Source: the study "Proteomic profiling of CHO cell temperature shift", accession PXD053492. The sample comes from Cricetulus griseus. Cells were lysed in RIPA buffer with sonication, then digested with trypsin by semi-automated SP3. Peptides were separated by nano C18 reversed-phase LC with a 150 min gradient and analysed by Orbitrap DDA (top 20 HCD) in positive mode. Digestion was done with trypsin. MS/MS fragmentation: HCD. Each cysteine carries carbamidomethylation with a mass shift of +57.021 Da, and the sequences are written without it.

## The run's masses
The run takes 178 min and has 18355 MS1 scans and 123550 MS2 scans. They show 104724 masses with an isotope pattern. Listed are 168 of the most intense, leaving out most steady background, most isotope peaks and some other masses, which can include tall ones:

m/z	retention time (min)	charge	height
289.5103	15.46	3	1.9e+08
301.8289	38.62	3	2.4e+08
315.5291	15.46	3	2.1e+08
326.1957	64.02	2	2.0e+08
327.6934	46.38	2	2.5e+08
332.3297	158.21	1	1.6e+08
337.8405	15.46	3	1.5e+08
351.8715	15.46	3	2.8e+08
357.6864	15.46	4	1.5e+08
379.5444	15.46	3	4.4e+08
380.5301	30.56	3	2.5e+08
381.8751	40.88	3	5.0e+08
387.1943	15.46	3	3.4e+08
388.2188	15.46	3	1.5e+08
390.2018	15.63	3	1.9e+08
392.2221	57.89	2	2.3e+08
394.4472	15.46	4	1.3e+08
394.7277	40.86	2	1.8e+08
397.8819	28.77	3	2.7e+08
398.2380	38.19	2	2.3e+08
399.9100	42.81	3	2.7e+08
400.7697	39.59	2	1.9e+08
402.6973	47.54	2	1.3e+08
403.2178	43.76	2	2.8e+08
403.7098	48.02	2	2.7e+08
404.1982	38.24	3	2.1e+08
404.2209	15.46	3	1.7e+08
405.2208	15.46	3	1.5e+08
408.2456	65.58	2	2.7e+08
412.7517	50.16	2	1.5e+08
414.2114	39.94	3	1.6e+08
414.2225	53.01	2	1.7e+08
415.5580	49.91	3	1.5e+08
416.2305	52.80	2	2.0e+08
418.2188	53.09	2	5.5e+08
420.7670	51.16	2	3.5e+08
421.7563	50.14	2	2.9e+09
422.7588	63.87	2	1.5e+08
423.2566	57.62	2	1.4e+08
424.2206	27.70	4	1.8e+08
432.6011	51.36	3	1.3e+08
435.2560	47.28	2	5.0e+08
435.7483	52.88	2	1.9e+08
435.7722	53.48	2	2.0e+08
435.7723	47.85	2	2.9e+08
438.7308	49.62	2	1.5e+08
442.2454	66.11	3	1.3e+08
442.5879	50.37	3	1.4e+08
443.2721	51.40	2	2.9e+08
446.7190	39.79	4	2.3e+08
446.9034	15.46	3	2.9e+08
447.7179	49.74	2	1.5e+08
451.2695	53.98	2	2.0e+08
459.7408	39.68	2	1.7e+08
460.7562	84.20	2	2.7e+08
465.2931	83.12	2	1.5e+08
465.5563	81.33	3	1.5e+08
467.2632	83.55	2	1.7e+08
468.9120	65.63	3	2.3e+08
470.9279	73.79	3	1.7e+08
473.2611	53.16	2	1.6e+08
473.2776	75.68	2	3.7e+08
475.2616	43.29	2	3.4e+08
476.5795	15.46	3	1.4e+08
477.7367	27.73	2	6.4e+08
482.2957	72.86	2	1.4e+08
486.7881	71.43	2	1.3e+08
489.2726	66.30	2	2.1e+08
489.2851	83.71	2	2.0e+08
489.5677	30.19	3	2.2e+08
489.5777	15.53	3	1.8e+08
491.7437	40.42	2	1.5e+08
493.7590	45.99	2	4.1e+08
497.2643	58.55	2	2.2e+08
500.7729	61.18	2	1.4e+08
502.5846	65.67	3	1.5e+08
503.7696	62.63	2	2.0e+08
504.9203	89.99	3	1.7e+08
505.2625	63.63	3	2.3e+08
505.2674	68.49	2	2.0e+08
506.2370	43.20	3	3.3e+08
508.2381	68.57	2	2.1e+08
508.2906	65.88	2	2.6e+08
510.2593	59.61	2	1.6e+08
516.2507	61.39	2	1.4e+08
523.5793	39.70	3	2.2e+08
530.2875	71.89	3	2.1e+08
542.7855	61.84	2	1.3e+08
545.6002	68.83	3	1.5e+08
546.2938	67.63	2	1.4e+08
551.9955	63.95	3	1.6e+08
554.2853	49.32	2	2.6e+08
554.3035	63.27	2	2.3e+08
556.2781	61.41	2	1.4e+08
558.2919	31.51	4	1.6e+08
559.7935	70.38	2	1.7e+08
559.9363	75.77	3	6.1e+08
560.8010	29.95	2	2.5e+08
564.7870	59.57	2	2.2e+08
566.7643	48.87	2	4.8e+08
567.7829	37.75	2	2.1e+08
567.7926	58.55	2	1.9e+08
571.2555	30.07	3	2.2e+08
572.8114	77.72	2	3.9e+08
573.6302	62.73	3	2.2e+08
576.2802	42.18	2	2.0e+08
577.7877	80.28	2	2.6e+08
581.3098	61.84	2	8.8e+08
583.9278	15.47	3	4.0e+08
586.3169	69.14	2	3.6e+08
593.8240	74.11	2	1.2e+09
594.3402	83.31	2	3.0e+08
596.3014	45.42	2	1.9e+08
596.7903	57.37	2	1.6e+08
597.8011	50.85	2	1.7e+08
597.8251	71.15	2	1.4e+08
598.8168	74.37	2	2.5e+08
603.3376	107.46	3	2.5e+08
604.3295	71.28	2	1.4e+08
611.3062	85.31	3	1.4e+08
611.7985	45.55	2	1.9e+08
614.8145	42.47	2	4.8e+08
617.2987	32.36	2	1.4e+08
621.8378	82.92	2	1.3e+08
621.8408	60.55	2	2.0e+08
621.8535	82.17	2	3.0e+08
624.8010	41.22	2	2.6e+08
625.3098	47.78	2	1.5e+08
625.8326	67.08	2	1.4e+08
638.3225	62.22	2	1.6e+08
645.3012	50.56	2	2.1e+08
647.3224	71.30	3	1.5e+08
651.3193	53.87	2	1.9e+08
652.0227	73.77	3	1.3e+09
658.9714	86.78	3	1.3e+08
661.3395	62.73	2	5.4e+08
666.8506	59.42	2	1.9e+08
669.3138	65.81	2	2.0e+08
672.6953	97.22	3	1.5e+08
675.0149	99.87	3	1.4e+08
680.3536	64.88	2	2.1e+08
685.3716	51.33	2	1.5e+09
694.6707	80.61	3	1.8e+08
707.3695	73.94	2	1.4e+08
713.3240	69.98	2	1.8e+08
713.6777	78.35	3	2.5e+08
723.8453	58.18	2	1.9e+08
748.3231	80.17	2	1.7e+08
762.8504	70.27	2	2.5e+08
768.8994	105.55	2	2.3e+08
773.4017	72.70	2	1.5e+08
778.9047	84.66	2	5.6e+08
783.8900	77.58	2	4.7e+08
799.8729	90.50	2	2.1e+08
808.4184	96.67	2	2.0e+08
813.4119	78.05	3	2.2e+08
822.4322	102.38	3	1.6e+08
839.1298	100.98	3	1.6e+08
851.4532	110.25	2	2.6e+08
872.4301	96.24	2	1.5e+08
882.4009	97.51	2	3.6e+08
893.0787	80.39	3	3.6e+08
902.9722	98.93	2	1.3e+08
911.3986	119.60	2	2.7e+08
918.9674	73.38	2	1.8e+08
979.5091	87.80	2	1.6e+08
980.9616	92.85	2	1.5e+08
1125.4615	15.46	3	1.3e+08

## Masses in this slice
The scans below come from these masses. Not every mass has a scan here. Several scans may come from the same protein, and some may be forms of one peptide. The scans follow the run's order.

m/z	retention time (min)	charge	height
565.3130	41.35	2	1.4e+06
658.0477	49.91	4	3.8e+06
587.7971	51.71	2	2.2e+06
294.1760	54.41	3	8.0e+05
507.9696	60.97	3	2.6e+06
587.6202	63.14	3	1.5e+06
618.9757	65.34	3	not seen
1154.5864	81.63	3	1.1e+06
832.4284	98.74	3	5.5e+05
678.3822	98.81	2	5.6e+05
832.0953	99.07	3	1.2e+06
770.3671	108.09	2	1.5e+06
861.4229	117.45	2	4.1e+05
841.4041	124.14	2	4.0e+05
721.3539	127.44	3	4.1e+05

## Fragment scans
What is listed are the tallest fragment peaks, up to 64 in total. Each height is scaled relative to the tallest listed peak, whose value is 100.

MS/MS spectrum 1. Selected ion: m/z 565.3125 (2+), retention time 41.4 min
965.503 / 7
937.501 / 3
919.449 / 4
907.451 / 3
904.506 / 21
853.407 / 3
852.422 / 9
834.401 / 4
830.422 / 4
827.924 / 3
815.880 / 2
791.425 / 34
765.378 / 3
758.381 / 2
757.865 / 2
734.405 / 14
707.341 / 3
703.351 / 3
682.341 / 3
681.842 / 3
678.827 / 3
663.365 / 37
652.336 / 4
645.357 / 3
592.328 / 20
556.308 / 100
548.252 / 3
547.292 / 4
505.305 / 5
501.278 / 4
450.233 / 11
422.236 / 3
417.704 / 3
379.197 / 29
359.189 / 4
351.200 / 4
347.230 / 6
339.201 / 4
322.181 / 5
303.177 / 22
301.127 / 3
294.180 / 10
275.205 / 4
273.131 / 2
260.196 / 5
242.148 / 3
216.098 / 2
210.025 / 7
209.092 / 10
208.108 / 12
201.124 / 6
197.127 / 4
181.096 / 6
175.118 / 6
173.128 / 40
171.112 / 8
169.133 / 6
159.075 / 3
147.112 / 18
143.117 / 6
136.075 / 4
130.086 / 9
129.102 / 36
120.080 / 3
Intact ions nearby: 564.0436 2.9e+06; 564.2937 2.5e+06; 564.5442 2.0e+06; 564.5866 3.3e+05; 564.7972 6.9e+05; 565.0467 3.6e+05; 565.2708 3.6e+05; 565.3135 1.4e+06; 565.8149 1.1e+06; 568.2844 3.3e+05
Likeliest peptide: QPLGAASGTSLK
Conf.: secure
Protein: Nuclear receptor coactivator 5 (Ncoa5, G3H8U6)
Peak assignments: y1-H2O 129.10, y1-NH3 130.09, internal LG-CO 143.12, y1 147.11, internal AS 159.08, internal LG 171.11, internal SL-CO 173.13, internal SL 201.12, b2-H2O 208.11, b2-NH3 209.09, internal ASG 216.10, internal LGA 242.15, y2 260.20, b3 339.20, y3 347.23, y8-NH3++ 359.19, b4-NH3 379.20, b5-NH3 450.23, y11++ 501.28, p-H2O++ 556.31, y6 592.33, y7-H2O 645.36, y7 663.37, y8 734.41, y9 791.43, b10-H2O 852.42, b10-NH3 853.41, y10 904.51, b11-H2O 965.50

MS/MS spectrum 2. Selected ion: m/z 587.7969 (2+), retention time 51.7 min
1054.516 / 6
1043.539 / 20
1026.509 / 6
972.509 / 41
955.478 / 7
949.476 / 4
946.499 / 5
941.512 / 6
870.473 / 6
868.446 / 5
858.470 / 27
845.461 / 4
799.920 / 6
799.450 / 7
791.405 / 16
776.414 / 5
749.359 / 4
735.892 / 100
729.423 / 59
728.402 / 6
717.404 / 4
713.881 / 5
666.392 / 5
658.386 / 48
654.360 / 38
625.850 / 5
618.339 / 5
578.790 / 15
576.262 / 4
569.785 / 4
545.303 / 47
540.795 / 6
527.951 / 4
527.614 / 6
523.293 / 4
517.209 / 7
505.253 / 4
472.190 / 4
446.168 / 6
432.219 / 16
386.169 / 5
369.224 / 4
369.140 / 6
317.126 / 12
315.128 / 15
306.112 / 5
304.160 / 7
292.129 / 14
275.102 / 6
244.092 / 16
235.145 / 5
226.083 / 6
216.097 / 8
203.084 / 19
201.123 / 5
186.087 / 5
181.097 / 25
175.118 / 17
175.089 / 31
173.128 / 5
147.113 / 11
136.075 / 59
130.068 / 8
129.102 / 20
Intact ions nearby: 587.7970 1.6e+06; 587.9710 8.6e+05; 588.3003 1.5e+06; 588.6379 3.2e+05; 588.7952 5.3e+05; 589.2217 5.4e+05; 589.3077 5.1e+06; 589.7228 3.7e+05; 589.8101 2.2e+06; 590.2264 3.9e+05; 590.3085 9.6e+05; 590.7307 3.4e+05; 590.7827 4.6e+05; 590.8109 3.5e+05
Likeliest peptide: MANEAILQER
Conf.: secure
Protein: Nuclear receptor coactivator 5 (Ncoa5, G3H8U6)
Peak assignments: a2 175.09, y1 175.12, internal AN 186.09, b2 203.08, internal NE-CO 216.10, internal NE-H2O 226.08, internal NE 244.09, y2 304.16, internal ANE 315.13, b3 317.13, internal ANEA 386.17, y3 432.22, b4 446.17, b5 517.21, y4 545.30, p-H2O++ 578.79, y5 658.39, y6 729.42, y7 858.47, y8-NH3 955.48, y8 972.51, y9-NH3 1026.51, y9 1043.54

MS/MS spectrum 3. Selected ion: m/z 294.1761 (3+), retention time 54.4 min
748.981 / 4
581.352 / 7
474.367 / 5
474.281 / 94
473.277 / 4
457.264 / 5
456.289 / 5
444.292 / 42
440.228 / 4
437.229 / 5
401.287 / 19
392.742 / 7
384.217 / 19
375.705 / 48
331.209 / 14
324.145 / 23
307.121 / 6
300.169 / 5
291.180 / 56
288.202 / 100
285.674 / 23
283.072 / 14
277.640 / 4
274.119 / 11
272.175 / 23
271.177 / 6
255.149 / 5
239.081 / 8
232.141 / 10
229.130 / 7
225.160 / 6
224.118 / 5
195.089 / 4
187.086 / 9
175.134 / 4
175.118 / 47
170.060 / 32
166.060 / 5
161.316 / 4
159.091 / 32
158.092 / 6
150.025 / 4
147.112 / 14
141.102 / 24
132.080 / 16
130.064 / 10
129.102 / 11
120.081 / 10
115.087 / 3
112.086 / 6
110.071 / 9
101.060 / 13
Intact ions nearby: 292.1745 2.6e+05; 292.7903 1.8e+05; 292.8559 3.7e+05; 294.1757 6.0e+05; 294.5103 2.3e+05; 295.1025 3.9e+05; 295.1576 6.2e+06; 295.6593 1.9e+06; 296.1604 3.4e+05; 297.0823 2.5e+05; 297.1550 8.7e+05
Likeliest peptide: LWHLVGR
Conf.: secure
Protein: tRNA (34-2'-O)-methyltransferase regulator WDR6 (Wdr6, A0A8C2MPW1)
Peak assignments: H immonium 110.07, R-NH3 immonium 112.09, y1-NH3 158.09, W immonium 159.09, y1 175.12, y2 232.14, a2 272.18, y5++ 291.18, b2 300.17, y3 331.21, y6-NH3++ 375.71, y6++ 384.22, b3 437.23, y4 444.29, y5 581.35

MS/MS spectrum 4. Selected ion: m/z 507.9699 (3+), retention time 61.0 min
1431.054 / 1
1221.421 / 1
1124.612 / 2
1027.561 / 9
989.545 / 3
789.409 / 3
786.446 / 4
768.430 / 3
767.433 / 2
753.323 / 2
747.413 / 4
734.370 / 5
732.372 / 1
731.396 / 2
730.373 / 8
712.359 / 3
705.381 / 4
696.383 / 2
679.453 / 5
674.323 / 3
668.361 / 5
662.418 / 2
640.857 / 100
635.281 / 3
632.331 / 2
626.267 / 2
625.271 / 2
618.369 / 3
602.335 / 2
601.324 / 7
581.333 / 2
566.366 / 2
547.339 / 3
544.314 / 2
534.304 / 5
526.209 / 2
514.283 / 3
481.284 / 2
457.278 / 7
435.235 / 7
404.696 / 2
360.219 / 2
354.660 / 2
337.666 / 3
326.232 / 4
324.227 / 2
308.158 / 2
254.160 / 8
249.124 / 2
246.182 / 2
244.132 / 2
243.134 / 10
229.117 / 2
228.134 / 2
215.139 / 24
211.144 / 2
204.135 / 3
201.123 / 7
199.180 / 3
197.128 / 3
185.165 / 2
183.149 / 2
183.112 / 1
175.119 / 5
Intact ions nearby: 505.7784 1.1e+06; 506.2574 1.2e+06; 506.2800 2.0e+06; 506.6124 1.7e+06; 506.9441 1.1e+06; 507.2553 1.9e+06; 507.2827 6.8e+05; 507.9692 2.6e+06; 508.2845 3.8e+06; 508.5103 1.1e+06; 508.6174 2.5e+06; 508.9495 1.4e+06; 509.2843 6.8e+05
Likeliest peptide: LNKPILLEGSPGVGK
Conf.: probable
Protein: Midasin (Mdn1, A0A9J7FJL6)
Peak assignments: y2 204.14, b2 228.13, y4 360.22, y5 457.28, b9-NH3++ 481.28, y6 544.31, b5 566.37, y7 601.32, b6-NH3 662.42, b6 679.45, y8-H2O 712.36, y8 730.37
Probable second peptide in the scan: SWHDVQVSTAYVK (3+), giving y2 246.18, b4 526.21, y5 581.33, b5 625.27, y6 668.36, y7 767.43

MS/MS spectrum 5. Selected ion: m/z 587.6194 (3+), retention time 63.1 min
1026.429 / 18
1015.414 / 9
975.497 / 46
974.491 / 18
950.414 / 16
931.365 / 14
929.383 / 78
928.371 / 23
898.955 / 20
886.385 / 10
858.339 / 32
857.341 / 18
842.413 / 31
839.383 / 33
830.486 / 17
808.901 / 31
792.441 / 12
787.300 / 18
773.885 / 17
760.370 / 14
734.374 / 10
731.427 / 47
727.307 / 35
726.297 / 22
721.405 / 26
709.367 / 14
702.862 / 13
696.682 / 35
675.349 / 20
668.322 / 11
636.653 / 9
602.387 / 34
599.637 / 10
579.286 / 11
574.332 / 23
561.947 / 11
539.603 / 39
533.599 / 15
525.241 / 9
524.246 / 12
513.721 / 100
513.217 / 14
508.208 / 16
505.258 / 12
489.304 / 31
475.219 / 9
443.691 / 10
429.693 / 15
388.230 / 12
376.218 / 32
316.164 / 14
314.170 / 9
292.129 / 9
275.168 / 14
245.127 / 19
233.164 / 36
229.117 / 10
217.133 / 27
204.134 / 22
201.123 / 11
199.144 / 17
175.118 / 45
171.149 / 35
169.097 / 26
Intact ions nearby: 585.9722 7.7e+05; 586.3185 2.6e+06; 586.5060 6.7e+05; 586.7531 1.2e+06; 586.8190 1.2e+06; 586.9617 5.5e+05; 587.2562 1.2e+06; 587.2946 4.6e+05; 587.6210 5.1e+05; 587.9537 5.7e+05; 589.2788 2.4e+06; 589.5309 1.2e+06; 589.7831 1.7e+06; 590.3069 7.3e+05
Likeliest peptide: GSPDDKDSEVELLTAGK
Conf.: secure
Protein: Midasin (Mdn1, A0A9J7FJL6)
Peak assignments: y2 204.13, y3 275.17, y4 376.22, y5 489.30, y15+++ 539.60, y6 602.39, y13++ 702.86, y7 731.43, y14++ 760.37, y15++ 808.90, y8 830.49, b9 931.37
Probable second peptide in the scan: KFNALFAQGNYSEAAK (3+), giving y5 505.26, b5 574.33, y6 668.32, b6 721.41, b7 792.44, y8 839.38

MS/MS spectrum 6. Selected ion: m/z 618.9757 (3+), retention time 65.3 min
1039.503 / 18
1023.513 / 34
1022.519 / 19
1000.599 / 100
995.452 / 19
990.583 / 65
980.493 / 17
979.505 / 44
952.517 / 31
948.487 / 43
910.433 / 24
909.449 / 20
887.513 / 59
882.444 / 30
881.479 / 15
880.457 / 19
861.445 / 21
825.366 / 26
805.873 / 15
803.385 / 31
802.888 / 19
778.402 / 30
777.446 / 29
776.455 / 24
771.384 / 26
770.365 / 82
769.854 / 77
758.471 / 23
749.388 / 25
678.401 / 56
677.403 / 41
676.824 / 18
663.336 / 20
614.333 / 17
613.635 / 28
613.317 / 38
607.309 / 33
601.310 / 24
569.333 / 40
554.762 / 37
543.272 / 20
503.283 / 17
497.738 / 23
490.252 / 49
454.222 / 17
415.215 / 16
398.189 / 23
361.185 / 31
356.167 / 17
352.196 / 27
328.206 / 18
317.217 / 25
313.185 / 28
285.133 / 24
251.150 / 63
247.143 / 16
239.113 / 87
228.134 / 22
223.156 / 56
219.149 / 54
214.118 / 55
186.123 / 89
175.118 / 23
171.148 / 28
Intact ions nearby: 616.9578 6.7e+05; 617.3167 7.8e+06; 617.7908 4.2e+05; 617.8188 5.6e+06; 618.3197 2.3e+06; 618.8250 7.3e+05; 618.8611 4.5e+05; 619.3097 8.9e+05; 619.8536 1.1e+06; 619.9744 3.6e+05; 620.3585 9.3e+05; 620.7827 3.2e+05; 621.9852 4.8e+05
Likeliest peptide: HLNLEYHSNMIADAVK
Conf.: secure
Protein: Isocitrate dehydrogenase [NAD] subunit, mitochondrial (Idh3b, G3H450)
Peak assignments: a2 223.16, b2 251.15, y3 317.22, y4-NH3 415.22, b7++ 454.22, b8++ 497.74, y5 503.28, y10++ 543.27, b9++ 554.76, b5 607.31, b11++ 676.82, b13++ 769.85, y14++ 802.89, y14++ iso1 803.39, y8 861.45, y9 948.49
Probable second peptide in the scan: THIETVINALK (2+), giving b2 239.11, b3 352.20, y7 758.47, y8 887.51, y9 1000.60

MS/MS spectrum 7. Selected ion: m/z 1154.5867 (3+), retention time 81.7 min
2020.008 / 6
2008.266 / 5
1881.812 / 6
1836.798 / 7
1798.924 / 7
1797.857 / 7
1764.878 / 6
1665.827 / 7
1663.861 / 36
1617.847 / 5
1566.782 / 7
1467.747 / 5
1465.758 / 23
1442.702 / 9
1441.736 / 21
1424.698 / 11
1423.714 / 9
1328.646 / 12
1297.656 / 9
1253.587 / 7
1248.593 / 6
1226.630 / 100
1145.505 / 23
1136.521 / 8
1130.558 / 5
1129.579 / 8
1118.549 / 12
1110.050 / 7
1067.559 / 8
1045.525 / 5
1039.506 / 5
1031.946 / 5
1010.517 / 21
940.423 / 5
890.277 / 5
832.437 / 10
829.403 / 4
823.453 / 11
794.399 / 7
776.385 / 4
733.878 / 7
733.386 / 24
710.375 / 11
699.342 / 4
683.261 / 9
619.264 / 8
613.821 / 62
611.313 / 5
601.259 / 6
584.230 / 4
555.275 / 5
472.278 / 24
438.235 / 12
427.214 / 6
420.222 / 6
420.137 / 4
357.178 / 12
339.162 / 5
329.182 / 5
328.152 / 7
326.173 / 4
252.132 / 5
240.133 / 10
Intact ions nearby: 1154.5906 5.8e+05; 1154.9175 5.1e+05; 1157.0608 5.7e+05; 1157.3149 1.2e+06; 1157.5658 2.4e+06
Likeliest peptide: TQSSSQPLQSGQVLPSATPTPAAPPTSQQELQAK picked at isotope +1
Conf.: probable
Protein: Nuclear receptor coactivator 5 (Ncoa5, G3H8U6)
Peak assignments: internal PAA 240.13, y3-NH3 329.18, internal PSAT 357.18, internal PTPAA 438.24, internal PSATPT 555.28, b6-H2O 601.26, internal PLQSGQ 611.31, y11++ 613.82, b6 619.26, y14++ 733.39, b8 829.40, y16++ 832.44, b9-NH3 940.42, y20++ 1010.52, y10 1129.58, y11 1226.63, y12 1297.66, b13 1328.65, b14-H2O 1423.71, b14-NH3 1424.70, b14 1441.74, y14 1465.76, y15 1566.78, y16 1663.86, y17 1764.88, y20 2020.01

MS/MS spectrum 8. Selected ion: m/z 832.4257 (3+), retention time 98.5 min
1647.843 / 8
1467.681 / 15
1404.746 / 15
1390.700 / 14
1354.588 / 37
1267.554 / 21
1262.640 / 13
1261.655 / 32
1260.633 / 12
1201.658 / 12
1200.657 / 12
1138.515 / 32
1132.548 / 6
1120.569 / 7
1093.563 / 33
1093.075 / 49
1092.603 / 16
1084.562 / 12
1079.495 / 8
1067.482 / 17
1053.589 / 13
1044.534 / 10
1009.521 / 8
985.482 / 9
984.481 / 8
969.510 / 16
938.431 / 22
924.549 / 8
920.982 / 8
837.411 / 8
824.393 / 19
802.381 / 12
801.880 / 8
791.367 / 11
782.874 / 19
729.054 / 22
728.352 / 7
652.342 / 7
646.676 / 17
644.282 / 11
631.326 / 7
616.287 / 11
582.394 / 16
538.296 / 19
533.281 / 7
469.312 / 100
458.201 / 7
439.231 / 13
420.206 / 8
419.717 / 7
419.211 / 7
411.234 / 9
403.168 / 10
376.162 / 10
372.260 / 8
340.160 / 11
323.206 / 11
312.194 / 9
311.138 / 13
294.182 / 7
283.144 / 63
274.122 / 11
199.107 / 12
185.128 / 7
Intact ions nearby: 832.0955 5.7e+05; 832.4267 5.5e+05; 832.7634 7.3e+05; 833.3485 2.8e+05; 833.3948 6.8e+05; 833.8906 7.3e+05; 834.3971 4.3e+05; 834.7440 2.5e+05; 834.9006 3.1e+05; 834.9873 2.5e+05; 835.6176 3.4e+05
Likeliest peptide: YFPAGNVVN(+0.98)QGFFEENVLPPKK
Conf.: uncertain
Other contenders: YFPAGNVVNQ(+0.98)GFFEENVLPPKK, outside chance; YFPAGN(+0.98)VVNQGFFEENVLPPKK, outside chance
Protein: Golgi-associated plant pathogenesis-related protein 1 (H671_2g7362, A0A061IBY9)
Peak assignments for the leading candidate: a2 283.14, b2 311.14, internal PPK 323.21, internal PAGN 340.16, y3 372.26, internal PAGNV 439.23, y4 469.31, internal PAGNVV 538.30, y5 582.39, y8 924.55, y19++ 1044.53, y9 1053.59, y20-NH3++ 1084.56, y20++ 1093.08, y10 1200.66, y10 iso1 1201.66, y12 1404.75, y14 1647.84

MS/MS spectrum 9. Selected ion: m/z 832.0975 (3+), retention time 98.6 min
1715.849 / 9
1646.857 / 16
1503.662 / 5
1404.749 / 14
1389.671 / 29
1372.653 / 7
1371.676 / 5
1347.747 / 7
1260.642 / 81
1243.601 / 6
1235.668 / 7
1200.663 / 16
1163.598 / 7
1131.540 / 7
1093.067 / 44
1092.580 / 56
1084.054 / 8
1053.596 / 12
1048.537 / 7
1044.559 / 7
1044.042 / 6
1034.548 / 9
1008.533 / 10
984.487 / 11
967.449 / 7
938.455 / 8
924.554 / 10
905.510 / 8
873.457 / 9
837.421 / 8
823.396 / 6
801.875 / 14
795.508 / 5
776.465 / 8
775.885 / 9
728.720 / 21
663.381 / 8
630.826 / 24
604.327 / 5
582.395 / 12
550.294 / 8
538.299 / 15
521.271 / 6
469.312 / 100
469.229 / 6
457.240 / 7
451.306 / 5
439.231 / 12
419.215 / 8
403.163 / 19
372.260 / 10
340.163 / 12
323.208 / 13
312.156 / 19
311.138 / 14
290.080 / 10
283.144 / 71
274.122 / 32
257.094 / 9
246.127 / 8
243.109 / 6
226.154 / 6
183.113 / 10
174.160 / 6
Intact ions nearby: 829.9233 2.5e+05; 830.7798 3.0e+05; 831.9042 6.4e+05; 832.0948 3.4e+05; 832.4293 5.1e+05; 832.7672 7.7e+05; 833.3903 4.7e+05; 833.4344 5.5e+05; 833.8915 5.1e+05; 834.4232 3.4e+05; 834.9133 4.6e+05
Likeliest peptide: YFPAGNVVNQGFFEENVLPPKK
Conf.: secure
Protein: Golgi-associated plant pathogenesis-related protein 1 (H671_2g7362, A0A061IBY9)
Peak assignments: internal AGN 243.11, a2 283.14, b2 311.14, internal PPK 323.21, internal PAGN 340.16, y3 372.26, internal PAGNV 439.23, y4-H2O 451.31, y4 469.31, internal PAGNVV 538.30, y5 582.40, y20+++ 728.72, y7 795.51, y15++ 873.46, y8 924.55, y18++ 1008.53, y19++ 1044.04, y9 1053.60, y20-NH3++ 1084.05, y20++ 1092.58, y10 1200.66, y11 1347.75, y12 1404.75, y14 1646.86

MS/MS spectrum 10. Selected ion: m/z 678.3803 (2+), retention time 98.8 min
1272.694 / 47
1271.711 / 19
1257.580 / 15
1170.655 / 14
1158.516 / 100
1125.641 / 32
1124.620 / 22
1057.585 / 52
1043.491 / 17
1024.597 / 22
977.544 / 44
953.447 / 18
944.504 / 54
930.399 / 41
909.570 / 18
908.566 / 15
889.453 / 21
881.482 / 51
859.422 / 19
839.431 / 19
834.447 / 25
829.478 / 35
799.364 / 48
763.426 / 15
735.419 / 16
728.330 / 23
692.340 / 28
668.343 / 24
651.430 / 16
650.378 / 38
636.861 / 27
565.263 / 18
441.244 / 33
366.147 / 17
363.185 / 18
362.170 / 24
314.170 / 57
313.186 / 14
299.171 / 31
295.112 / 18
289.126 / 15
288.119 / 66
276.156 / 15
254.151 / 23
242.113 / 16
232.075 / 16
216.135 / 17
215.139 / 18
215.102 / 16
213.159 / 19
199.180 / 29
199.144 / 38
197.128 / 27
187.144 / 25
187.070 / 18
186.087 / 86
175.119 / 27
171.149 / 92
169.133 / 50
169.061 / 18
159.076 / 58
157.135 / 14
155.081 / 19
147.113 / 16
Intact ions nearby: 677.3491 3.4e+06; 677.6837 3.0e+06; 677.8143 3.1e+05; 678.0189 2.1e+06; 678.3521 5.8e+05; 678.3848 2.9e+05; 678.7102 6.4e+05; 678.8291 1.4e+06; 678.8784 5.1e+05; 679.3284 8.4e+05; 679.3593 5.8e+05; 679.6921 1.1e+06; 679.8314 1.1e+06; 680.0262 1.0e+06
Likeliest peptide: ANILDGVNLGELK
Conf.: probable
Protein: Midasin (Mdn1, A0A9J7FJL6)
Peak assignments: y1 147.11, b2-NH3 169.06, b2 186.09, b3 299.17, y8 829.48, y9 944.50, y10 1057.59
Probable second peptide in the scan: VVDLMAYMASKE (2+), giving b2 199.14, y2 276.16, b3 314.17, y3 363.19, y5 565.26, y6 728.33, y7 799.36, y8 930.40, y9 1043.49, y10 1158.52, y11 1257.58

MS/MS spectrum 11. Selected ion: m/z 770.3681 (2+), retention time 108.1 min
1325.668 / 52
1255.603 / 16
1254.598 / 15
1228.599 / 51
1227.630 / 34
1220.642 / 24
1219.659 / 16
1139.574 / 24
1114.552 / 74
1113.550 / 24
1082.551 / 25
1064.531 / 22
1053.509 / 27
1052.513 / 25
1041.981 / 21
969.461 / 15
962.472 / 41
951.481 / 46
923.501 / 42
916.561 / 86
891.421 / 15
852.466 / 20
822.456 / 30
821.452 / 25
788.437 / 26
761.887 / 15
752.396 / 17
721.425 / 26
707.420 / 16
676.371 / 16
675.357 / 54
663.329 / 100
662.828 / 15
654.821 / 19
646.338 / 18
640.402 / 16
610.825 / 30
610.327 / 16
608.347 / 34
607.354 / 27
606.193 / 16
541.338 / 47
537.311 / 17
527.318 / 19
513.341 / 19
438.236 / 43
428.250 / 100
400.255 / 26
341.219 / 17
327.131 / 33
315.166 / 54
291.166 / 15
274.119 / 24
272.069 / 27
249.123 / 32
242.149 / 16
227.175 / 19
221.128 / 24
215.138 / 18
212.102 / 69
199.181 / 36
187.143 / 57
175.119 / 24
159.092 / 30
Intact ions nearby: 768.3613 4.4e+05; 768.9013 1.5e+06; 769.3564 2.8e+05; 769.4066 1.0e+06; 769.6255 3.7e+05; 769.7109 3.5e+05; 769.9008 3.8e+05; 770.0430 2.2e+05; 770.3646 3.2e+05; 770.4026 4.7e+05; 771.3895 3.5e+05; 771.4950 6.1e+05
Likeliest peptide: GDLDSEAMIAVFGSK
Conf.: probable
Protein: tRNA (34-2'-O)-methyltransferase regulator WDR6 (Wdr6, A0A8C2MPW1)
Peak assignments: y3 291.17, y4 438.24, y5 537.31, y6 608.35, y7 721.43, y8 852.47, y9 923.50, y11 1139.57, y12 1254.60, y12 iso1 1255.60

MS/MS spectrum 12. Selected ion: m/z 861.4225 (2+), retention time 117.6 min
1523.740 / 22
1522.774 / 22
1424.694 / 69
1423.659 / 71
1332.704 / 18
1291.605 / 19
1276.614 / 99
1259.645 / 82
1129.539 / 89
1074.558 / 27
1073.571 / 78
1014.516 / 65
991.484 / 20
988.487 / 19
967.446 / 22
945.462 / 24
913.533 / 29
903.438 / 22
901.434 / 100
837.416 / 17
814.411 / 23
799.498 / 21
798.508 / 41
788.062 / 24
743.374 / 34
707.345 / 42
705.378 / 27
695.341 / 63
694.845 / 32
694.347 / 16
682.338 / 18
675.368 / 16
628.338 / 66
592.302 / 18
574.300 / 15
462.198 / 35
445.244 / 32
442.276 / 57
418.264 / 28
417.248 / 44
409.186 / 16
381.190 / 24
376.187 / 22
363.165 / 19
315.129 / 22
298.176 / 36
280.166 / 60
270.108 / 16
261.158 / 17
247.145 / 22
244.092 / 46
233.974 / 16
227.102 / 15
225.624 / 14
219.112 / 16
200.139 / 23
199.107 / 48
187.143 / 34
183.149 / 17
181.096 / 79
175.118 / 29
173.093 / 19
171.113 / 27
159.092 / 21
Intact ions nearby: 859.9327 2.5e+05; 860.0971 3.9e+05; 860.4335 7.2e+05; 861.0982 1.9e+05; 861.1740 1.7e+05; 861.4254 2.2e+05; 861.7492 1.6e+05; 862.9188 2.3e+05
Likeliest peptide: GGEFAWCDGPLLSALK picked at isotope +1
Conf.: probable
Protein: Midasin (Mdn1, A0A9J7FJL6)
Peak assignments: W immonium 159.09, b3 244.09, y4 418.26, b5 462.20, y8 798.51, y9 913.53, y10 1073.57, y11 1259.65

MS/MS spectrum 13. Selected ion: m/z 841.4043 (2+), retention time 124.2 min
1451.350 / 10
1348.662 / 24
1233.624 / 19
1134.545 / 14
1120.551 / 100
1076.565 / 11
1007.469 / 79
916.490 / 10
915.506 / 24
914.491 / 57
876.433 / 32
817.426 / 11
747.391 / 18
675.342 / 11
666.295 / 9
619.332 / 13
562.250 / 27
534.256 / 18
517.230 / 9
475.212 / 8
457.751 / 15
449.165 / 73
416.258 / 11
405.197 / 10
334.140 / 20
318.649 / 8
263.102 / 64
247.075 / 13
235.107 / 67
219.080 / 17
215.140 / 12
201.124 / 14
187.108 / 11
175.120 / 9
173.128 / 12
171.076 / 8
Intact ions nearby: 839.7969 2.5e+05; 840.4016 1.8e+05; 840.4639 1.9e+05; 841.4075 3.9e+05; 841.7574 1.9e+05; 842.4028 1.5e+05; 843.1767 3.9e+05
Likeliest peptide: DFADILMEQTLEEK
Conf.: secure
Protein: Midasin (Mdn1, A0A9J7FJL6)
Peak assignments: internal TL 215.14, a2 235.11, b2 263.10, b3 334.14, y3 405.20, b4 449.17, a5 534.26, b5 562.25, y5 619.33, b6 675.34, y6 747.39, y7 876.43, y8 1007.47, y9 1120.55, y10 1233.62, y11 1348.66

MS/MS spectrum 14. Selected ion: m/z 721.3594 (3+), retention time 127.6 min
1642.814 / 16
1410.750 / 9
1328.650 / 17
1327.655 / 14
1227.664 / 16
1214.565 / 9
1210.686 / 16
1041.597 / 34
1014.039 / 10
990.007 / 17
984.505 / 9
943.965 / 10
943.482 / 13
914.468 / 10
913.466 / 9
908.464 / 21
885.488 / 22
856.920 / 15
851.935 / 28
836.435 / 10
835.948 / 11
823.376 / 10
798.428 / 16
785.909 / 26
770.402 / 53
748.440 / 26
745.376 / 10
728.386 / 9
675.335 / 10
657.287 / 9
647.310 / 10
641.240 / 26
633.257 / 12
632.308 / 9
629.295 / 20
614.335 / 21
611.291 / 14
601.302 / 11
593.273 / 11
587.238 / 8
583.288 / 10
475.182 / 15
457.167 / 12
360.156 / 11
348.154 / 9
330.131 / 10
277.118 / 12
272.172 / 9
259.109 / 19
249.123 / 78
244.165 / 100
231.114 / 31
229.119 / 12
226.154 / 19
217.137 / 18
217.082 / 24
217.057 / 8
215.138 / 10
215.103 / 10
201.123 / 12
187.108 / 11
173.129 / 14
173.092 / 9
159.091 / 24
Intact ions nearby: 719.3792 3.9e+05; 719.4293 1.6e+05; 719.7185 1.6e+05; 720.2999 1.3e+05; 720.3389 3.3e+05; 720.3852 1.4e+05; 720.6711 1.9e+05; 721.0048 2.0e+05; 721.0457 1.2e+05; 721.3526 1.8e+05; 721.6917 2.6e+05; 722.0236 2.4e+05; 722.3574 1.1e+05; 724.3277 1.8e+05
Likeliest peptide: EFTDVDDLWGVHPFFIPK
Conf.: probable
Protein: Midasin (Mdn1, A0A9J7FJL6)
Peak assignments: W immonium 159.09, y2-H2O 226.15, y2 244.17, a2 249.12, b2-H2O 259.11, b2 277.12, internal DVD 330.13, b3-H2O 360.16, b4-H2O 475.18, y10++ 614.34, y12++ 728.39, y6 748.44, y13++ 785.91, y7 885.49, y16++ 943.48, y9 1041.60, y10 1227.66

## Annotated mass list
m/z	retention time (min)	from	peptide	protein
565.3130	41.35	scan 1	QPLGAASGTSLK	Ncoa5
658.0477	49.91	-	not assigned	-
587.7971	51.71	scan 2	MANEAILQER	Ncoa5
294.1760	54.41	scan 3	LWHLVGR	Wdr6
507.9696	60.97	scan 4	LNKPILLEGSPGVGK	Mdn1
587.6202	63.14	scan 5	GSPDDKDSEVELLTAGK	Mdn1
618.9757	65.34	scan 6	HLNLEYHSNMIADAVK	Idh3b
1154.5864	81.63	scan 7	TQSSSQPLQSGQVLPSATPTPAAPPTSQQELQAK picked at isotope +1	Ncoa5
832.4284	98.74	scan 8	YFPAGNVVN(+0.98)QGFFEENVLPPKK (site uncertain)	Golgi-associated plant pathogenesis-related protein 1 (A0A061IBY9)
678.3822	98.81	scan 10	ANILDGVNLGELK	Mdn1
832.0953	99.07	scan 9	YFPAGNVVNQGFFEENVLPPKK	Golgi-associated plant pathogenesis-related protein 1 (A0A061IBY9)
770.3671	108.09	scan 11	GDLDSEAMIAVFGSK	Wdr6
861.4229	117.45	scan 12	GGEFAWCDGPLLSALK picked at isotope +1	Mdn1
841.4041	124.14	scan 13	DFADILMEQTLEEK	Mdn1
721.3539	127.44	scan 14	EFTDVDDLWGVHPFFIPK	Mdn1

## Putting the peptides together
- Scans 1, 2 and 7: 3 peptides of Nuclear receptor coactivator 5 (Ncoa5, G3H8U6). These scans cover residues 309-318 and 383-428 of its 573 residues.
- Scans 3 and 11: 2 peptides of tRNA (34-2'-O)-methyltransferase regulator WDR6 (Wdr6, A0A8C2MPW1). These scans cover residues 76-90 and 324-330 of its 1123 residues.
- Scans 4, 5, 10, 12, 13 and 14: 6 peptides of Midasin (Mdn1, A0A9J7FJL6). These scans cover residues 1493-1509, 1692-1709, 1741-1755, 1796-1811, 2867-2879 and 3577-3590 of its 5586 residues.